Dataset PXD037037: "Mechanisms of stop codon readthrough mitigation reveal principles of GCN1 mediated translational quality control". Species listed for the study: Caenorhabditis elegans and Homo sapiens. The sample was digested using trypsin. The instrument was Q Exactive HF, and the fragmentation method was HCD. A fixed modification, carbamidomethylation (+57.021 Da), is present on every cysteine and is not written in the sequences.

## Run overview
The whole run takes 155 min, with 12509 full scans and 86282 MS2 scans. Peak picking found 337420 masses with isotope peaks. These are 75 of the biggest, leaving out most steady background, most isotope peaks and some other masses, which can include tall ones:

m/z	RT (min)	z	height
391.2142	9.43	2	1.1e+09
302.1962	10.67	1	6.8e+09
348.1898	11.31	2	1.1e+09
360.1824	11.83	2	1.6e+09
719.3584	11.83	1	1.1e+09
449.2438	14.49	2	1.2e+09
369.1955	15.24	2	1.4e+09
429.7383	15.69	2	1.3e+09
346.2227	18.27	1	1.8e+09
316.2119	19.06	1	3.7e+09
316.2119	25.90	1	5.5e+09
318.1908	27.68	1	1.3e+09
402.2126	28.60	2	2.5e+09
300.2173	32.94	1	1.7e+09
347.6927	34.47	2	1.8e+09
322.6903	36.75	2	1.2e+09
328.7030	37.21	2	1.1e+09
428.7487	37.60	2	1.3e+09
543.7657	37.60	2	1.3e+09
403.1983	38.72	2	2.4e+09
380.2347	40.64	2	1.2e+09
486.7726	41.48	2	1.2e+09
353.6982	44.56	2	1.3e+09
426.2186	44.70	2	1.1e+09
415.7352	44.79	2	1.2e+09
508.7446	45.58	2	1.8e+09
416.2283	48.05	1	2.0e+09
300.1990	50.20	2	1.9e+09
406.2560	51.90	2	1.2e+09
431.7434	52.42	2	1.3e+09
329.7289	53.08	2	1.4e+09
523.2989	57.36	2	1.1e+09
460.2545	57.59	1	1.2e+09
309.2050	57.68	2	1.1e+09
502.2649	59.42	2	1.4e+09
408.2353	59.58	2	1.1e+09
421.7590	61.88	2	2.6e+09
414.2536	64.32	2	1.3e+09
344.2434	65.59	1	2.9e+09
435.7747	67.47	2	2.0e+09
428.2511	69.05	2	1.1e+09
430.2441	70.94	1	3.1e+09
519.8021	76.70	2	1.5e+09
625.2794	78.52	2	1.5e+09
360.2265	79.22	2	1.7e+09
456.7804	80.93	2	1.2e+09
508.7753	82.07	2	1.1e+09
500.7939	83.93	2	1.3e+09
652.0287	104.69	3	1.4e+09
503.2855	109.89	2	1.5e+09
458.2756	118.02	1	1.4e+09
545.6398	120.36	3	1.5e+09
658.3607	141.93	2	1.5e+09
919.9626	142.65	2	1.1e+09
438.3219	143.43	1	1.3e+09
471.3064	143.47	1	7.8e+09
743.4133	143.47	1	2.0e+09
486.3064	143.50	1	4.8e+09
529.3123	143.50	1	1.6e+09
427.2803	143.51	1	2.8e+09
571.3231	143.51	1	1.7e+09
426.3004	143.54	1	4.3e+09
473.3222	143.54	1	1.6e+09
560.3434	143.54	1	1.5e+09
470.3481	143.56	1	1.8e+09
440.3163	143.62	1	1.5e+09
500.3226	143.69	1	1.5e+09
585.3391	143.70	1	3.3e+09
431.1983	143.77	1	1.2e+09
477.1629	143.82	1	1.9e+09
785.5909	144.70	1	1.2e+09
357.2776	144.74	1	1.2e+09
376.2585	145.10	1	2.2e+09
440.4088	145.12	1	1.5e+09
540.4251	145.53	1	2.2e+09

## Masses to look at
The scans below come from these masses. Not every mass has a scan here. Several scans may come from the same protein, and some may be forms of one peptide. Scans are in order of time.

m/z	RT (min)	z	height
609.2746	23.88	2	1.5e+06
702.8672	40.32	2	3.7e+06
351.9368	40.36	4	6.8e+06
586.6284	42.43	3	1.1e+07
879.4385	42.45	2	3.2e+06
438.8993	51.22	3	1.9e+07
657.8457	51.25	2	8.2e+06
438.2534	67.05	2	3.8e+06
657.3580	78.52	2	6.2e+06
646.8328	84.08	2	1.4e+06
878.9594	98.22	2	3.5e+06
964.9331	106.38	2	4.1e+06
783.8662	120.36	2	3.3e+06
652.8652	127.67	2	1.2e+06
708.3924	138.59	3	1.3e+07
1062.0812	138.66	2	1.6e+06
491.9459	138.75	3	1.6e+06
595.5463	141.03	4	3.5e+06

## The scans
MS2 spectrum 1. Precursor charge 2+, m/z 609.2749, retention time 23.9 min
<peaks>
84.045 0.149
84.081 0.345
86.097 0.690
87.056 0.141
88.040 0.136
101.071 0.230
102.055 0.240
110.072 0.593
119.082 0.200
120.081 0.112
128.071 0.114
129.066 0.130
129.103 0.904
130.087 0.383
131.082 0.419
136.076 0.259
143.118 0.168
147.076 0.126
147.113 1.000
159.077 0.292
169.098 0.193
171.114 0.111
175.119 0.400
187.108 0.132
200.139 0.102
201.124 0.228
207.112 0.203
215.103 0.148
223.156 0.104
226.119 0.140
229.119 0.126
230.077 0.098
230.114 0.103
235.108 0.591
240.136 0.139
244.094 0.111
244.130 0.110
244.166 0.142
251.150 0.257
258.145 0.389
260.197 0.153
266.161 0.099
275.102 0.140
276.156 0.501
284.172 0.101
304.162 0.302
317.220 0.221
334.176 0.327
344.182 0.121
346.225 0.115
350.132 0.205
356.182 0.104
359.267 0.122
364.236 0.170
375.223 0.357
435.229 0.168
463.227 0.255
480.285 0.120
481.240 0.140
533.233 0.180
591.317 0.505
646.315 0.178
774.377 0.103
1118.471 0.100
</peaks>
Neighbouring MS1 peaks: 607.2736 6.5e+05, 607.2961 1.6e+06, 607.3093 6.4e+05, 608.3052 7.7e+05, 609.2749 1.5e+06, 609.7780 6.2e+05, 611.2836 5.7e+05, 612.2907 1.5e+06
Top hit: VDNDQLNDER
Reliability: 0.90
From: Autophagic-related protein 16.1 (atg-16.1, Q19124)
Labelled peaks:
ion	m/z
Imm-E-H2O	84.05
Imm-L/I	86.10
Imm-N	87.06
Imm-D	88.04
Imm-Q	101.07
Imm-E	102.06
y1	175.12
a2	187.11
b2	215.10
y2	304.16
y4	533.23
y5	646.32
y6	774.38
y9	1118.47

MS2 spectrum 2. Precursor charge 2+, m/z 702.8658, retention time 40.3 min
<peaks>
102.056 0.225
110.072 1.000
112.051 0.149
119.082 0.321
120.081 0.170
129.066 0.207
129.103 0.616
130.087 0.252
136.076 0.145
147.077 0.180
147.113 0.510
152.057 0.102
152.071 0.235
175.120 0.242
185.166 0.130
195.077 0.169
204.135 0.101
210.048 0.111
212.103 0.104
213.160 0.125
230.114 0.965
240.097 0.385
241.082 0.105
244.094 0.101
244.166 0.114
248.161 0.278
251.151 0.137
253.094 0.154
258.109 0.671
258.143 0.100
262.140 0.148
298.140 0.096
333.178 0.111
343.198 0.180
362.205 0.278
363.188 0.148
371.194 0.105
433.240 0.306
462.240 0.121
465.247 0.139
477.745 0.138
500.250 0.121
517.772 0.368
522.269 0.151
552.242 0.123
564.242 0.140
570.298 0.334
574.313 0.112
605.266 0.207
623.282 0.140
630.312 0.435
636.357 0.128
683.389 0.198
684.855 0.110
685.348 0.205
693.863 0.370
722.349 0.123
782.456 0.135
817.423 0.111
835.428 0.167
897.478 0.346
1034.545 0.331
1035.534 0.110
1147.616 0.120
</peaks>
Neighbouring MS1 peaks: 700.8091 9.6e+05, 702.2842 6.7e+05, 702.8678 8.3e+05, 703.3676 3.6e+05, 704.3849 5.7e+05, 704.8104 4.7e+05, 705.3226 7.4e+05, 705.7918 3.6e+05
Top hit: EQLHDVLHANTK
Reliability: 0.99
From: Nose resistant to fluoxetine protein 5 (nrf-5, Q93796)
Labelled peaks:
ion	m/z
a1	102.06
Imm-H	110.07
y1-H2O	129.10
y1-NH3	130.09
y1	147.11
internal VL-CO	185.17
internal VL	213.16
a2	230.11
b2-H2O	240.10
b2-NH3	241.08
y2	248.16
internal LH	251.15
internal HD	253.09
b2	258.11
a3	343.20
y3	362.21
b3	371.19
y4	433.24
internal LHDV	465.25
b8-H2O 2+	477.75
y9 2+	517.77
b9 2+	522.27
y5	570.30
y10 2+	574.31
b5-H2O	605.27
b5	623.28
y6	683.39
p-H2O 2+	693.86
b6	722.35
y7	782.46
b7-H2O	817.42
b7	835.43
y8	897.48
y9	1034.55
y10	1147.62

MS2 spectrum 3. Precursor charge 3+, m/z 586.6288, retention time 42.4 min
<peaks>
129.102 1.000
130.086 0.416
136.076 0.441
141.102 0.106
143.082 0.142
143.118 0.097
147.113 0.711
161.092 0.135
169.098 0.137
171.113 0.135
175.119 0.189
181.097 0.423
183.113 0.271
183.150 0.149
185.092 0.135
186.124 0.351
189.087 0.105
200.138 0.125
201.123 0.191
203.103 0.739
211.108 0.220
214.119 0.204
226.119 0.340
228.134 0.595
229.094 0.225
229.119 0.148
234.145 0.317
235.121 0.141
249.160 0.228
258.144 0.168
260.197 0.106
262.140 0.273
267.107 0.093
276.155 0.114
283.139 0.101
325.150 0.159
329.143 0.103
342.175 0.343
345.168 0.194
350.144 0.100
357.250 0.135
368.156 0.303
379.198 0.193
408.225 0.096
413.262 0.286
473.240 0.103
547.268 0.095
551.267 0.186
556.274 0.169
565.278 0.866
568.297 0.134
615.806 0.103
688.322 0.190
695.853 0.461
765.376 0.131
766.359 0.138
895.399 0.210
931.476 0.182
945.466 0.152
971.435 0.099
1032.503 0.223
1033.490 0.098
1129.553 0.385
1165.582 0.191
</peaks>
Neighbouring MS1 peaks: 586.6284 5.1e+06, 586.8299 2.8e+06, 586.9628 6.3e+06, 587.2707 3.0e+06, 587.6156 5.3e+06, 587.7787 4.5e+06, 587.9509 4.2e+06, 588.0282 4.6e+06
Top hit: LNNVSTPSGSLHTSESK
Reliability: 0.99
From: Casein kinase I gamma (csnk-1, Q8WQ99)
Labelled peaks:
ion	m/z
y1-H2O	129.10
y1-NH3	130.09
y1	147.11
a2	200.14
b2-NH3	211.11
b2	228.13
y2	234.15
internal GSL	258.14
b3-NH3	325.15
internal PSGS	329.14
b3	342.18
y9 2+	473.24
y5	551.27
y11-H2O 2+	556.27
y11 2+	565.28
y12 2+	615.81
y6	688.32
y9	945.47
y10	1032.50
y11	1129.55

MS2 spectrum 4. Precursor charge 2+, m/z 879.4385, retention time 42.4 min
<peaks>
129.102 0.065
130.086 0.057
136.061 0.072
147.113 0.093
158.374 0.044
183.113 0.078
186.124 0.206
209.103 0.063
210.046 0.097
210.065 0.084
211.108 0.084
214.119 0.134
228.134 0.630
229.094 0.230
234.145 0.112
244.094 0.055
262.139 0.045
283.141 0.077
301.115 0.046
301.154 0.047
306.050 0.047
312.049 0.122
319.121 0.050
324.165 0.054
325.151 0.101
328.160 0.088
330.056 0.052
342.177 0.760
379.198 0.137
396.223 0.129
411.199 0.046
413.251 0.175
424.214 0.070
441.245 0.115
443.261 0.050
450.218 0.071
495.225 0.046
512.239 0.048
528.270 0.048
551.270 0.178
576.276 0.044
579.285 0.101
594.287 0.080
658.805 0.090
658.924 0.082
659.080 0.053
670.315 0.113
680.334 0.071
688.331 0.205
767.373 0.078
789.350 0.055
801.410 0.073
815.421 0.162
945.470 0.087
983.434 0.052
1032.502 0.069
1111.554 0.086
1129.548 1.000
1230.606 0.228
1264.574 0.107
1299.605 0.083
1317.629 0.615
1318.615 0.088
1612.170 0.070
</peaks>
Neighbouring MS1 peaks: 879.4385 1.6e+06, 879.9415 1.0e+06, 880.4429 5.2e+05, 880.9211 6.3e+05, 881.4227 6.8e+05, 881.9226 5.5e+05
Same neutral mass as scan 3, at another charge and at about the same time. The peaks in common include scan 3's b3, y1, y2, y5, y6, y9, y10 and y11.
Top hit: LNNVSTPSGSLHTSESK
Reliability: 0.99
From: Casein kinase I gamma (csnk-1, Q8WQ99)
Labelled peaks:
ion	m/z
y1-H2O	129.10
y1-NH3	130.09
y1	147.11
internal NV-CO	186.12
b2-NH3	211.11
internal NV	214.12
b2	228.13
internal NN	229.09
y2	234.15
b3-H2O	324.17
b3-NH3	325.15
internal NNV	328.16
b3	342.18
a4	413.25
b4-NH3	424.21
b4	441.25
y4	450.22
y5	551.27
internal PSGSLH	579.29
y6-H2O	670.32
y6	688.33
y7	801.41
y9	945.47
y10	1032.50
y11	1129.55
y12	1230.61
y13-H2O	1299.61
y13	1317.63

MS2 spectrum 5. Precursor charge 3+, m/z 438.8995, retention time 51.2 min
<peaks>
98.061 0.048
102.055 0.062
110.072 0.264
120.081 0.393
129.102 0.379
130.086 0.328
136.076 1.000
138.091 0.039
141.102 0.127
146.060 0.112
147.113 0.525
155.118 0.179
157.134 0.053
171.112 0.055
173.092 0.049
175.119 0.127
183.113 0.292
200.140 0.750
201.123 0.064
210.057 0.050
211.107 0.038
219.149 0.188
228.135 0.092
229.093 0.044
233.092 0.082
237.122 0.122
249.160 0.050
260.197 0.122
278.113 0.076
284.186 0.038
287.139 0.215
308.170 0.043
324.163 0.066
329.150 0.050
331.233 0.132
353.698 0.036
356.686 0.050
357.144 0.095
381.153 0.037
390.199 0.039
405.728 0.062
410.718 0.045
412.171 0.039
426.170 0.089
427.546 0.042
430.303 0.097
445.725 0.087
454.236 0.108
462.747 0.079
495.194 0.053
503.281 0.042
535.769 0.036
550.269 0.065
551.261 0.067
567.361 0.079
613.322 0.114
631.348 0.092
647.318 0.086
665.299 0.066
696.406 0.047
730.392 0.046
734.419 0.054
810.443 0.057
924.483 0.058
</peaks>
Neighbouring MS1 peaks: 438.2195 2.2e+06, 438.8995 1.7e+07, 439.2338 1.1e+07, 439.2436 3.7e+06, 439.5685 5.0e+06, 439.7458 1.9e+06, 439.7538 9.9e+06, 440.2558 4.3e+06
Top hit: NLYNNEHVAIK
Reliability: 0.99
From: Casein kinase I gamma (csnk-1, Q8WQ99)
Labelled peaks:
ion	m/z
Imm-E	102.06
Imm-H	110.07
y1-H2O	129.10
y1-NH3	130.09
Imm-Y	136.08
y1	147.11
internal VA	171.11
a2	200.14
b2-NH3	211.11
b2	228.14
internal NN	229.09
y2	260.20
internal YN	278.11
y5 2+	284.19
internal HVA	308.17
y3	331.23
internal NEH	381.15
y7 2+	405.73
y4	430.30
y8-NH3 2+	454.24
y8 2+	462.75
internal NNEH	495.19
y9-NH3 2+	535.77
y5	567.36
y6	696.41
y7	810.44
y8	924.48

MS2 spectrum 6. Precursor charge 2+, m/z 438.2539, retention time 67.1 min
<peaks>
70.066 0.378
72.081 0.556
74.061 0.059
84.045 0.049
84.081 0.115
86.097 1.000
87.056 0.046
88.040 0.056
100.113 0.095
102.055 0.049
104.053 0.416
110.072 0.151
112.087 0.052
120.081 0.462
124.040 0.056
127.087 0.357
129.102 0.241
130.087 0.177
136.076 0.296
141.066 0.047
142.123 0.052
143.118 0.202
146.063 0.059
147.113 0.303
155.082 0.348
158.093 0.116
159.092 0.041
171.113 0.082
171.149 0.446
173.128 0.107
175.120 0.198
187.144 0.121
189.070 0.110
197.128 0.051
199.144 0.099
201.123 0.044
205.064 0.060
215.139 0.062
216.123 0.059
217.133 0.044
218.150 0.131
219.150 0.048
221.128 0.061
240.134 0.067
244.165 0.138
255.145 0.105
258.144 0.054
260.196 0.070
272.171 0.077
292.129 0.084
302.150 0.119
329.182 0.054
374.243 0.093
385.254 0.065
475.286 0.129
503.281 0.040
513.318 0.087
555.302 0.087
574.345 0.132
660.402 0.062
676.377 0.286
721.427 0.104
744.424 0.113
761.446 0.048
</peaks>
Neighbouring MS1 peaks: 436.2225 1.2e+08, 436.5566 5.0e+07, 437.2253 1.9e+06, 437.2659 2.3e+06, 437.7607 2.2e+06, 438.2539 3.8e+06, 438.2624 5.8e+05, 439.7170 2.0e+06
Top hit: GPFVGSLAK
Reliability: 0.98
From: Probable [pyruvate dehydrogenase (acetyl-transferring)] kinase, mitochondrial (pdhk-2, Q02332)
Labelled peaks:
ion	m/z
Imm-P	70.07
Imm-V	72.08
Imm-K-NH3	84.08
Imm-L/I	86.10
Imm-F	120.08
a2	127.09
y1-H2O	129.10
y1-NH3	130.09
y1	147.11
b2	155.08
y2-NH3	201.12
y2	218.15
internal GSL-H2O	240.13
internal GSL	258.14
b3	302.15
internal GSLA	329.18
y5	475.29
y7	721.43

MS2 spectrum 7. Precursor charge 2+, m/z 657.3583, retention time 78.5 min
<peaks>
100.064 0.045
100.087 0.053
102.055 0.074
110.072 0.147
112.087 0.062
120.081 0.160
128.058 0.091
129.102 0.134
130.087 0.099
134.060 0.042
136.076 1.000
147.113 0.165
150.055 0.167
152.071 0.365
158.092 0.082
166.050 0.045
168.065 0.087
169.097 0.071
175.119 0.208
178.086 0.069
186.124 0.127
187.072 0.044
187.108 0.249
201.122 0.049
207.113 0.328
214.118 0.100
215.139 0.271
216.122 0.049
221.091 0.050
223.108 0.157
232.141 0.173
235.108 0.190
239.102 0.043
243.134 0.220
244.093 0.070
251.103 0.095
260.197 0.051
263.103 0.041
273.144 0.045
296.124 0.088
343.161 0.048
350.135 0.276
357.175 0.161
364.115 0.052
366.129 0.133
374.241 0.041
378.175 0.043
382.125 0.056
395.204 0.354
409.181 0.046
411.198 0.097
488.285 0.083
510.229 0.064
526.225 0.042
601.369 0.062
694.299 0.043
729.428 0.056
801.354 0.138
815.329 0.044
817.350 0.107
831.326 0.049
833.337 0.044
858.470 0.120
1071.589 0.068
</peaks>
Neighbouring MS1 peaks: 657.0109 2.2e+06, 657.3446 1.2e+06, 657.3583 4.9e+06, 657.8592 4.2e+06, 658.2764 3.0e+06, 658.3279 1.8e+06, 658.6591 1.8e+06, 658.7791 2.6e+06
Top hit: IENVEQLNNLK
Reliability: 0.99
From: Protein phosphatase 1 regulatory subunit SDS22 homolog (sds-22, P45969)
Labelled peaks:
ion	m/z
Imm-E	102.06
y1-H2O	129.10
y1-NH3	130.09
y1	147.11
a2	215.14
b2	243.13
y2	260.20
b3	357.18
y3	374.24
y4	488.29
y5	601.37
y6	729.43
y7	858.47
y9	1071.59

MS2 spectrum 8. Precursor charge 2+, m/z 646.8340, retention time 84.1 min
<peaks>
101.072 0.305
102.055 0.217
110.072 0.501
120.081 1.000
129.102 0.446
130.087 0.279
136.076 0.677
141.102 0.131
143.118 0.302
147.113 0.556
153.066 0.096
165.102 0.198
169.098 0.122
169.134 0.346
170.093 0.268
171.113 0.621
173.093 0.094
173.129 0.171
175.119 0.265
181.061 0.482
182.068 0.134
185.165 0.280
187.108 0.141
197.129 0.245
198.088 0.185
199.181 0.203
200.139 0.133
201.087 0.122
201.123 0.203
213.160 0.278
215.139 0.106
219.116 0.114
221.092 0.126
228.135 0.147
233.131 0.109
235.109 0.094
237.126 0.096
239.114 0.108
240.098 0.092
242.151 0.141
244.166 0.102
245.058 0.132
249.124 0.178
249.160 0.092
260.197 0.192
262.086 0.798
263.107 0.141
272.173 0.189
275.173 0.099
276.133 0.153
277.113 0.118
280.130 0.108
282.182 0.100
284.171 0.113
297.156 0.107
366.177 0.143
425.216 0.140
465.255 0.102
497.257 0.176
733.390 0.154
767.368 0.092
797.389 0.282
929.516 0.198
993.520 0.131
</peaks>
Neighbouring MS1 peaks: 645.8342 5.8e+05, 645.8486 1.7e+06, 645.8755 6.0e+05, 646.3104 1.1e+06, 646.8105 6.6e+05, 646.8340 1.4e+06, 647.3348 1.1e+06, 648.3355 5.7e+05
Top hit: VAEPVFEM(+15.99)VGAK
Reliability: 0.90
From: THO complex subunit 5 (thoc-5, C2BR94)
Labelled peaks:
ion	m/z
Imm-E	102.06
Imm-F	120.08
y1-H2O	129.10
y1-NH3	130.09
a2	143.12
y1	147.11
b2	171.11
y2-H2O	200.14
y2-NH3	201.12
internal VGA	228.14
y3	275.17
y9-CH4SO 2+	465.26
y9 2+	497.26
y7-CH4SO	733.39
y7	797.39
y9-CH4SO	929.52
y9	993.52

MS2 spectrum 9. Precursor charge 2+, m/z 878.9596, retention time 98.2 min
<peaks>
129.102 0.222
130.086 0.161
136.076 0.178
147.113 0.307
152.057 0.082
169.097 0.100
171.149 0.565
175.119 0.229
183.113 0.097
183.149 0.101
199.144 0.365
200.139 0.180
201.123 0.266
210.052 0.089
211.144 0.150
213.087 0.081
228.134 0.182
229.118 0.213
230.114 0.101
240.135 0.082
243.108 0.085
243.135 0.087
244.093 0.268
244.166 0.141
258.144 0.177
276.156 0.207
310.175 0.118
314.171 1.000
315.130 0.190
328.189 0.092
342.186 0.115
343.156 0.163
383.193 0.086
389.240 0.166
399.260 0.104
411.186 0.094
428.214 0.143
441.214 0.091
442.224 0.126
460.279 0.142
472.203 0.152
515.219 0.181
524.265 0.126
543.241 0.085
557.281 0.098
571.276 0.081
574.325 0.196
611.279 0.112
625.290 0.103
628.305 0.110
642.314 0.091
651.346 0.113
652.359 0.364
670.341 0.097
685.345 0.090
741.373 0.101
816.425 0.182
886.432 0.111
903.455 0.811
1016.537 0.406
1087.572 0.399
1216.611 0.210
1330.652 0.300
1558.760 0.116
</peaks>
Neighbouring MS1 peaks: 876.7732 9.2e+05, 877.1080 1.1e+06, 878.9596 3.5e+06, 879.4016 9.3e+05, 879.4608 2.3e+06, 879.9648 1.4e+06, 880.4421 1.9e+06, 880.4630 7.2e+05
Top hit: VVDLNEAISNQNAIEK
Reliability: 0.99
From: Lon protease homolog 2, peroxisomal (lonp-2, Q9XW87)
Labelled peaks:
ion	m/z
y1-H2O	129.10
y1-NH3	130.09
y1	147.11
a2	171.15
internal IS-H2O	183.11
b2	199.14
internal LN-CO	200.14
internal IS	201.12
internal LN	228.13
internal DL	229.12
internal NQ	243.11
internal IE	243.14
internal NE	244.09
y2-H2O	258.14
y2	276.16
b3	314.17
internal NEA	315.13
internal VDL	328.19
y3	389.24
internal LNEA	428.21
y4	460.28
internal DLNE	472.20
b5-NH3	524.27
y5	574.33
b6	670.34
y6-NH3	685.35
b7	741.37
y7	816.43
y8-NH3	886.43
y8	903.46
y9	1016.54
y10	1087.57
y11	1216.61
y12	1330.65
y14	1558.76

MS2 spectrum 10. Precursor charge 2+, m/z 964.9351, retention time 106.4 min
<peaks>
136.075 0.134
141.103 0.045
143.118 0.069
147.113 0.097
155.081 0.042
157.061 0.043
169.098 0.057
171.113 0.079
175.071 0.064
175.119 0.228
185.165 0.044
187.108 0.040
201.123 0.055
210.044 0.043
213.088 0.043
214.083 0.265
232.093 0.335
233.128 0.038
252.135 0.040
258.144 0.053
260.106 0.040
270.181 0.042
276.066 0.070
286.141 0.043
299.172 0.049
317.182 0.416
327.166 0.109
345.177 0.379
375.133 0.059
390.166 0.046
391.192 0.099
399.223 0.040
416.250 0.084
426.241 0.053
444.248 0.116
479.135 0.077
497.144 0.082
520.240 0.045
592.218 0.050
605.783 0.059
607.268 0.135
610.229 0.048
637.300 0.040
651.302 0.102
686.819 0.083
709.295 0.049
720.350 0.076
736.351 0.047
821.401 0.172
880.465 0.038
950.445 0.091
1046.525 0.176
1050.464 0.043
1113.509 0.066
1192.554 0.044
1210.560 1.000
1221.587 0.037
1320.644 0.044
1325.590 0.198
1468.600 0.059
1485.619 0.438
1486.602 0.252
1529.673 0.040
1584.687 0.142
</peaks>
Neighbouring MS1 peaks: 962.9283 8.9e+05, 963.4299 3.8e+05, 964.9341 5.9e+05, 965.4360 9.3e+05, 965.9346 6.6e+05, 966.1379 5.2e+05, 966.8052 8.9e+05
Top hit: SSGLVCDPYETLSESER
Reliability: 0.99
From: TPM domain-containing protein (CELE_Y12A6A.1, Q9XXJ4)
Labelled peaks:
ion	m/z
Imm-Y	136.08
internal GL-CO	143.12
b2-H2O	157.06
internal GL	171.11
b2	175.07
y1	175.12
internal LS	201.12
internal DP	213.09
b3-H2O	214.08
b3	232.09
internal SGL	258.14
internal VC	260.11
internal GLV	270.18
internal CD	276.07
a4	317.18
b4-H2O	327.17
b4	345.18
internal VCD	375.13
internal PYE	390.17
y3	391.19
a5	416.25
b5	444.25
y4	520.24
y10 2+	605.78
y5	607.27
y6	720.35
y7	821.40
y8	950.45
y9	1113.51
y10-H2O	1192.55
y10	1210.56
y11	1325.59
y12-NH3	1468.60
y12	1485.62
y13	1584.69

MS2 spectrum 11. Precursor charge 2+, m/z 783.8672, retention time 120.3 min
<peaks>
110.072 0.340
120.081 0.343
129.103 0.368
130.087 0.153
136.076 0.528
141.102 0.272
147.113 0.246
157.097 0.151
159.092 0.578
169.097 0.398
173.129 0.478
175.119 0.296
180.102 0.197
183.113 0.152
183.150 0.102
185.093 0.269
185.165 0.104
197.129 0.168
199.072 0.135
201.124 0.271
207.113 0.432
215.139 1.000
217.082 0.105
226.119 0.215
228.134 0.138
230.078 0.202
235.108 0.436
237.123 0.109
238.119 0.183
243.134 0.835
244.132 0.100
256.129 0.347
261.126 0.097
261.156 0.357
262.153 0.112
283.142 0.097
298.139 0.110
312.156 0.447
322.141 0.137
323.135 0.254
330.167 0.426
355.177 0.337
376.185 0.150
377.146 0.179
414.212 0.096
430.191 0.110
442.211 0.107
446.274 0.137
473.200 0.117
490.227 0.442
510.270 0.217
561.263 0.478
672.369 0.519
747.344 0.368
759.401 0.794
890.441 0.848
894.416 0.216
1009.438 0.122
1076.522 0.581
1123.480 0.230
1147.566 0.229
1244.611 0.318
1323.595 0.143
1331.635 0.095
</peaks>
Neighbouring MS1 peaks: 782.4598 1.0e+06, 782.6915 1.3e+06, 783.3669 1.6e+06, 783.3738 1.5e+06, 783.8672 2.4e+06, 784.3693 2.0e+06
Top hit: LESLNDFWANDNK selected as M+1
Reliability: 0.99
From: Protein phosphatase 1 regulatory subunit SDS22 homolog (sds-22, P45969)
Labelled peaks:
ion	m/z
Imm-F	120.08
y1-H2O	129.10
y1-NH3	130.09
y1	147.11
Imm-W	159.09
a2	215.14
b2	243.13
y2-NH3	244.13
y2	261.16
b3-H2O	312.16
b3	330.17
y3	376.19
internal NDF	377.15
internal SLND	430.19
y4-NH3	473.20
y4	490.23
y5	561.26
y6	747.34
y7	894.42
y8	1009.44
y9	1123.48
y11	1323.60

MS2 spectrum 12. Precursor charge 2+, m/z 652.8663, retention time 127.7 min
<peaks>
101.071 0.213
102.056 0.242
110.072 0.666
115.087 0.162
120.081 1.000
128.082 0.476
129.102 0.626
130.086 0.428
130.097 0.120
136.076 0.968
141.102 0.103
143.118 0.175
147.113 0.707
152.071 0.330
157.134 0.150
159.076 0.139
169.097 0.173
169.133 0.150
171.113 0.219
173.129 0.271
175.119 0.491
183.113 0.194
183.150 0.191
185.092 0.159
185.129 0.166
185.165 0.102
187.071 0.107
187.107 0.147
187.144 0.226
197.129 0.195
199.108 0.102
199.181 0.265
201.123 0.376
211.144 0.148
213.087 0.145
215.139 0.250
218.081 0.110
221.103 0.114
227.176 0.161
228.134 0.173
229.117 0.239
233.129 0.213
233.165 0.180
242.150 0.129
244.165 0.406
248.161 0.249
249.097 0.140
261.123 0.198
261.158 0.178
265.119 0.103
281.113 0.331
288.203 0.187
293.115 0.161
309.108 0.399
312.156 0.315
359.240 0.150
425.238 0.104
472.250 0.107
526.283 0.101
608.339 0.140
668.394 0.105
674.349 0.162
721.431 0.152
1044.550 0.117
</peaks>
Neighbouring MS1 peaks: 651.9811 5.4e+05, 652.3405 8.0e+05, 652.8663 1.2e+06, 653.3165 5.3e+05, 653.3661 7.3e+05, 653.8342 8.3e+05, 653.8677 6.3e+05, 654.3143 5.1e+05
Top hit: IN(+0.98)NQLINFVTK
Reliability: 0.75
Other candidates: INN(+0.98)QLINFVTK (0.20)
Positional isomers that this scan does not fully resolve.
From: TPM domain-containing protein (CELE_Y12A6A.1, Q9XXJ4)
Labelled peaks, taking the likeliest candidate:
ion	m/z
Imm-Q	101.07
Imm-F	120.08
y1-H2O	129.10
y1-NH3	130.09
y1	147.11
a2	201.12
b2	229.12
y2	248.16
y5	608.34
y6	721.43

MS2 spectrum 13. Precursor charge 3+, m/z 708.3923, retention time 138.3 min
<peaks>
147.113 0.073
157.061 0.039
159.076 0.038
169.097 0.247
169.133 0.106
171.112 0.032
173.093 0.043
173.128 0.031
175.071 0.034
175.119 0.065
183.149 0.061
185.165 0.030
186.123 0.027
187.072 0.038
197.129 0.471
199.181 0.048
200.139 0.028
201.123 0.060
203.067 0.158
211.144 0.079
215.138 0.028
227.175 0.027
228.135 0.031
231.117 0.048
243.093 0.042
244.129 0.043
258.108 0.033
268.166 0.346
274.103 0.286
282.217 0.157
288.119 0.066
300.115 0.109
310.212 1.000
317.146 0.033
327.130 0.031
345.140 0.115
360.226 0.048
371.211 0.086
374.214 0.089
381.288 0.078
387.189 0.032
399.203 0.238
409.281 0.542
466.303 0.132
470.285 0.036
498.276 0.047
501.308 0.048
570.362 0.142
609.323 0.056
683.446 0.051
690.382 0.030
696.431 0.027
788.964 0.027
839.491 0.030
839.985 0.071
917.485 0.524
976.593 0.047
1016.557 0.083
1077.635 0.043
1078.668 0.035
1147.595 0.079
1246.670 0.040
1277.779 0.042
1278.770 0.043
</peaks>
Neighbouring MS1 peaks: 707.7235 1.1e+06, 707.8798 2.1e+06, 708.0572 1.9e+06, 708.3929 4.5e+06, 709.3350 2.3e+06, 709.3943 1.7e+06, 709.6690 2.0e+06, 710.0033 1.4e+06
Top hit: SDAAVTGEISLTGHVLPIGGVK selected as M+2
Reliability: 0.99
From: Lon protease homolog 2, peroxisomal (lonp-2, Q9XW87)
Labelled peaks:
ion	m/z
y1	147.11
a2	175.07
b2	203.07
b3	274.10
a4	317.15
b4-H2O	327.13
b4	345.14
y4	360.23
y6	570.36
y7	683.45
y16 2+	788.96
y17 2+	839.49
y17 2+ M+1	839.99
y10	976.59
y11	1077.64

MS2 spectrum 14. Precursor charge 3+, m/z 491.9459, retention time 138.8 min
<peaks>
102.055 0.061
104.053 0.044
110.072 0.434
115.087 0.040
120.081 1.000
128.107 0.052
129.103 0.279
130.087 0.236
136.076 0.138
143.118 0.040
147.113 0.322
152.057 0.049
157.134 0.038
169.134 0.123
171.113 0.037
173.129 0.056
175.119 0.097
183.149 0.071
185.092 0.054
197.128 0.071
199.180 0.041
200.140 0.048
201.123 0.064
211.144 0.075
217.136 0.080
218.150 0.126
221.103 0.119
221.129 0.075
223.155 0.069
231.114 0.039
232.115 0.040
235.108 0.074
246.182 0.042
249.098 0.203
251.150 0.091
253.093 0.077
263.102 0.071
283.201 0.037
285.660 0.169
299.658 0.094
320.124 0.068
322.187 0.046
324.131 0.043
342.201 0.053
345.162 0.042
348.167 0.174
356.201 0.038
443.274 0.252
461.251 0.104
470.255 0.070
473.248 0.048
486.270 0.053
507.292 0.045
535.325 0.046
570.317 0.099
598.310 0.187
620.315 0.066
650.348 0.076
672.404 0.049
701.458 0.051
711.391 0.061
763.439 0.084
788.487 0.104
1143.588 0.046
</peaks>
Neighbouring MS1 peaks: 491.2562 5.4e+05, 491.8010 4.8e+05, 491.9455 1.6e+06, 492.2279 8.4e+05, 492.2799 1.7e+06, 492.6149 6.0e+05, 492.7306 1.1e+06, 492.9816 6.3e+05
Top hit: (-17.03)-QHVLHIIDFGLAK
Reliability: 0.99
From: Casein kinase I gamma (csnk-1, Q8WQ99)
Labelled peaks:
ion	m/z
Imm-H	110.07
Imm-F	120.08
y1-H2O	129.10
y1-NH3	130.09
internal GL-CO	143.12
y1	147.11
internal GL	171.11
y2-H2O	200.14
y2-NH3	201.12
y2	218.15
a2	221.10
internal LH-CO	223.16
internal DF-CO	235.11
b2	249.10
internal LH	251.15
internal DF	263.10
b5 2+	299.66
internal DFG	320.12
internal IID	342.20
b3	348.17
b6 2+	356.20
b4	461.25
b8 2+	470.26
p-NH3 3+	486.27
y9 2+	507.29
y5	535.33
a5	570.32
b5	598.31
y6	650.35
b6	711.39
y7	763.44
b10	1143.59

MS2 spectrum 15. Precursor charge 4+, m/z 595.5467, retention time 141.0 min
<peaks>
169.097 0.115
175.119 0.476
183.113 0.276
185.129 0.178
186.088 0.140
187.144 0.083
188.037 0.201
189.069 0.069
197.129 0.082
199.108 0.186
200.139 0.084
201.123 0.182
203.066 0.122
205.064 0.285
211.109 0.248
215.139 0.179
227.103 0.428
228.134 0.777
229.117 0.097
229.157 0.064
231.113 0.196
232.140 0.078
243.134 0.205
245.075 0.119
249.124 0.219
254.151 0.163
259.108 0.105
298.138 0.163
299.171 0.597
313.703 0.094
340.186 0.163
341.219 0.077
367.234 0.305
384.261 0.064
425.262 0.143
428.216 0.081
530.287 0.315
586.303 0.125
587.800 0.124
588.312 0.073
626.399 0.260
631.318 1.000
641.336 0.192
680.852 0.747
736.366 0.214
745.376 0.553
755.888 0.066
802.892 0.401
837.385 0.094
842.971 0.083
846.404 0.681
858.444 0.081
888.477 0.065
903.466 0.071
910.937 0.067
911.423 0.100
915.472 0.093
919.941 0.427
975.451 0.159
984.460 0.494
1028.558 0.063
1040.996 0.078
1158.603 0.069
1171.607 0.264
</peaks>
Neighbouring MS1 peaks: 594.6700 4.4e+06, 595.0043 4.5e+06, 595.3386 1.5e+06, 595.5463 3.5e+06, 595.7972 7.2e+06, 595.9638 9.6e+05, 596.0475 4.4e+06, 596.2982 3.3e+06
Top hit: LNAIEFSDEVSDRVYSELHR
Reliability: 0.99
From: Lon protease homolog 2, peroxisomal (lonp-2, Q9XW87)
Labelled peaks:
ion	m/z
y1	175.12
internal AI	185.13
internal NA	186.09
a2	200.14
internal EV-CO	201.12
internal SD	203.07
b2-NH3	211.11
internal IE-CO	215.14
b2	228.13
internal EV	229.12
internal IE	243.13
internal DE	245.08
b3	299.17
y3	425.26
internal NAIE	428.22
y8 2+	530.29
y9 2+	587.80
y10 2+	631.32
y5	641.34
y11 2+	680.85
y12-H2O 2+	736.37
y12 2+	745.38
y13 2+	802.89
y14 2+	846.40
y7	903.47
y15-H2O 2+	910.94
y15-NH3 2+	911.42
y15 2+	919.94
y16-H2O 2+	975.45
y16 2+	984.46
y17 2+	1041.00

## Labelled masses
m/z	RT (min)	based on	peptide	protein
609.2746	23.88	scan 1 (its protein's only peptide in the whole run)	VDNDQLNDER	atg-16.1 (rests on one peptide)
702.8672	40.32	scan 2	EQLHDVLHANTK	nrf-5
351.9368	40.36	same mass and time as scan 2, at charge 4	EQLHDVLHANTK	nrf-5
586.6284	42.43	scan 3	LNNVSTPSGSLHTSESK	csnk-1
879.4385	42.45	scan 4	LNNVSTPSGSLHTSESK	csnk-1
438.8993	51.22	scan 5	NLYNNEHVAIK	csnk-1
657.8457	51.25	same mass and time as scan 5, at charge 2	NLYNNEHVAIK	csnk-1
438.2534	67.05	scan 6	GPFVGSLAK	pdhk-2
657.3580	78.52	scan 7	IENVEQLNNLK	sds-22
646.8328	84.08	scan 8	VAEPVFEM(+15.99)VGAK	thoc-5
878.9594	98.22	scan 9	VVDLNEAISNQNAIEK	lonp-2
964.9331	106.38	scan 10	SSGLVCDPYETLSESER	TPM domain-containing protein (Q9XXJ4)
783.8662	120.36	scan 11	LESLNDFWANDNK selected as M+1	sds-22
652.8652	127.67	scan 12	IN(+0.98)NQLINFVTK (site uncertain)	TPM domain-containing protein (Q9XXJ4)
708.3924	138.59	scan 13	SDAAVTGEISLTGHVLPIGGVK selected as M+2	lonp-2
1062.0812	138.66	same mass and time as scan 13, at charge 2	SDAAVTGEISLTGHVLPIGGVK selected as M+2	lonp-2
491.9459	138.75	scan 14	(-17.03)-QHVLHIIDFGLAK	csnk-1
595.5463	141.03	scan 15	LNAIEFSDEVSDRVYSELHR	lonp-2

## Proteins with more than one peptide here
- Scans 3, 4, 5 and 14: 3 peptides of Casein kinase I gamma (csnk-1, Q8WQ99). These scans cover residues 47-57, 163-175 and 315-331 of its 407 residues.
- Scans 7 and 11: 2 peptides of Protein phosphatase 1 regulatory subunit SDS22 homolog (sds-22, P45969). These scans cover residues 206-216 and 256-268 of its 326 residues.
- Scans 9, 13 and 15: 3 peptides of Lon protease homolog 2, peroxisomal (lonp-2, Q9XW87). These scans cover residues 110-125, 238-257 and 692-713 of its 773 residues.
- Scans 10 and 12: 2 peptides of TPM domain-containing protein (CELE_Y12A6A.1, Q9XXJ4). These scans cover residues 41-57 and 60-70 of its 209 residues.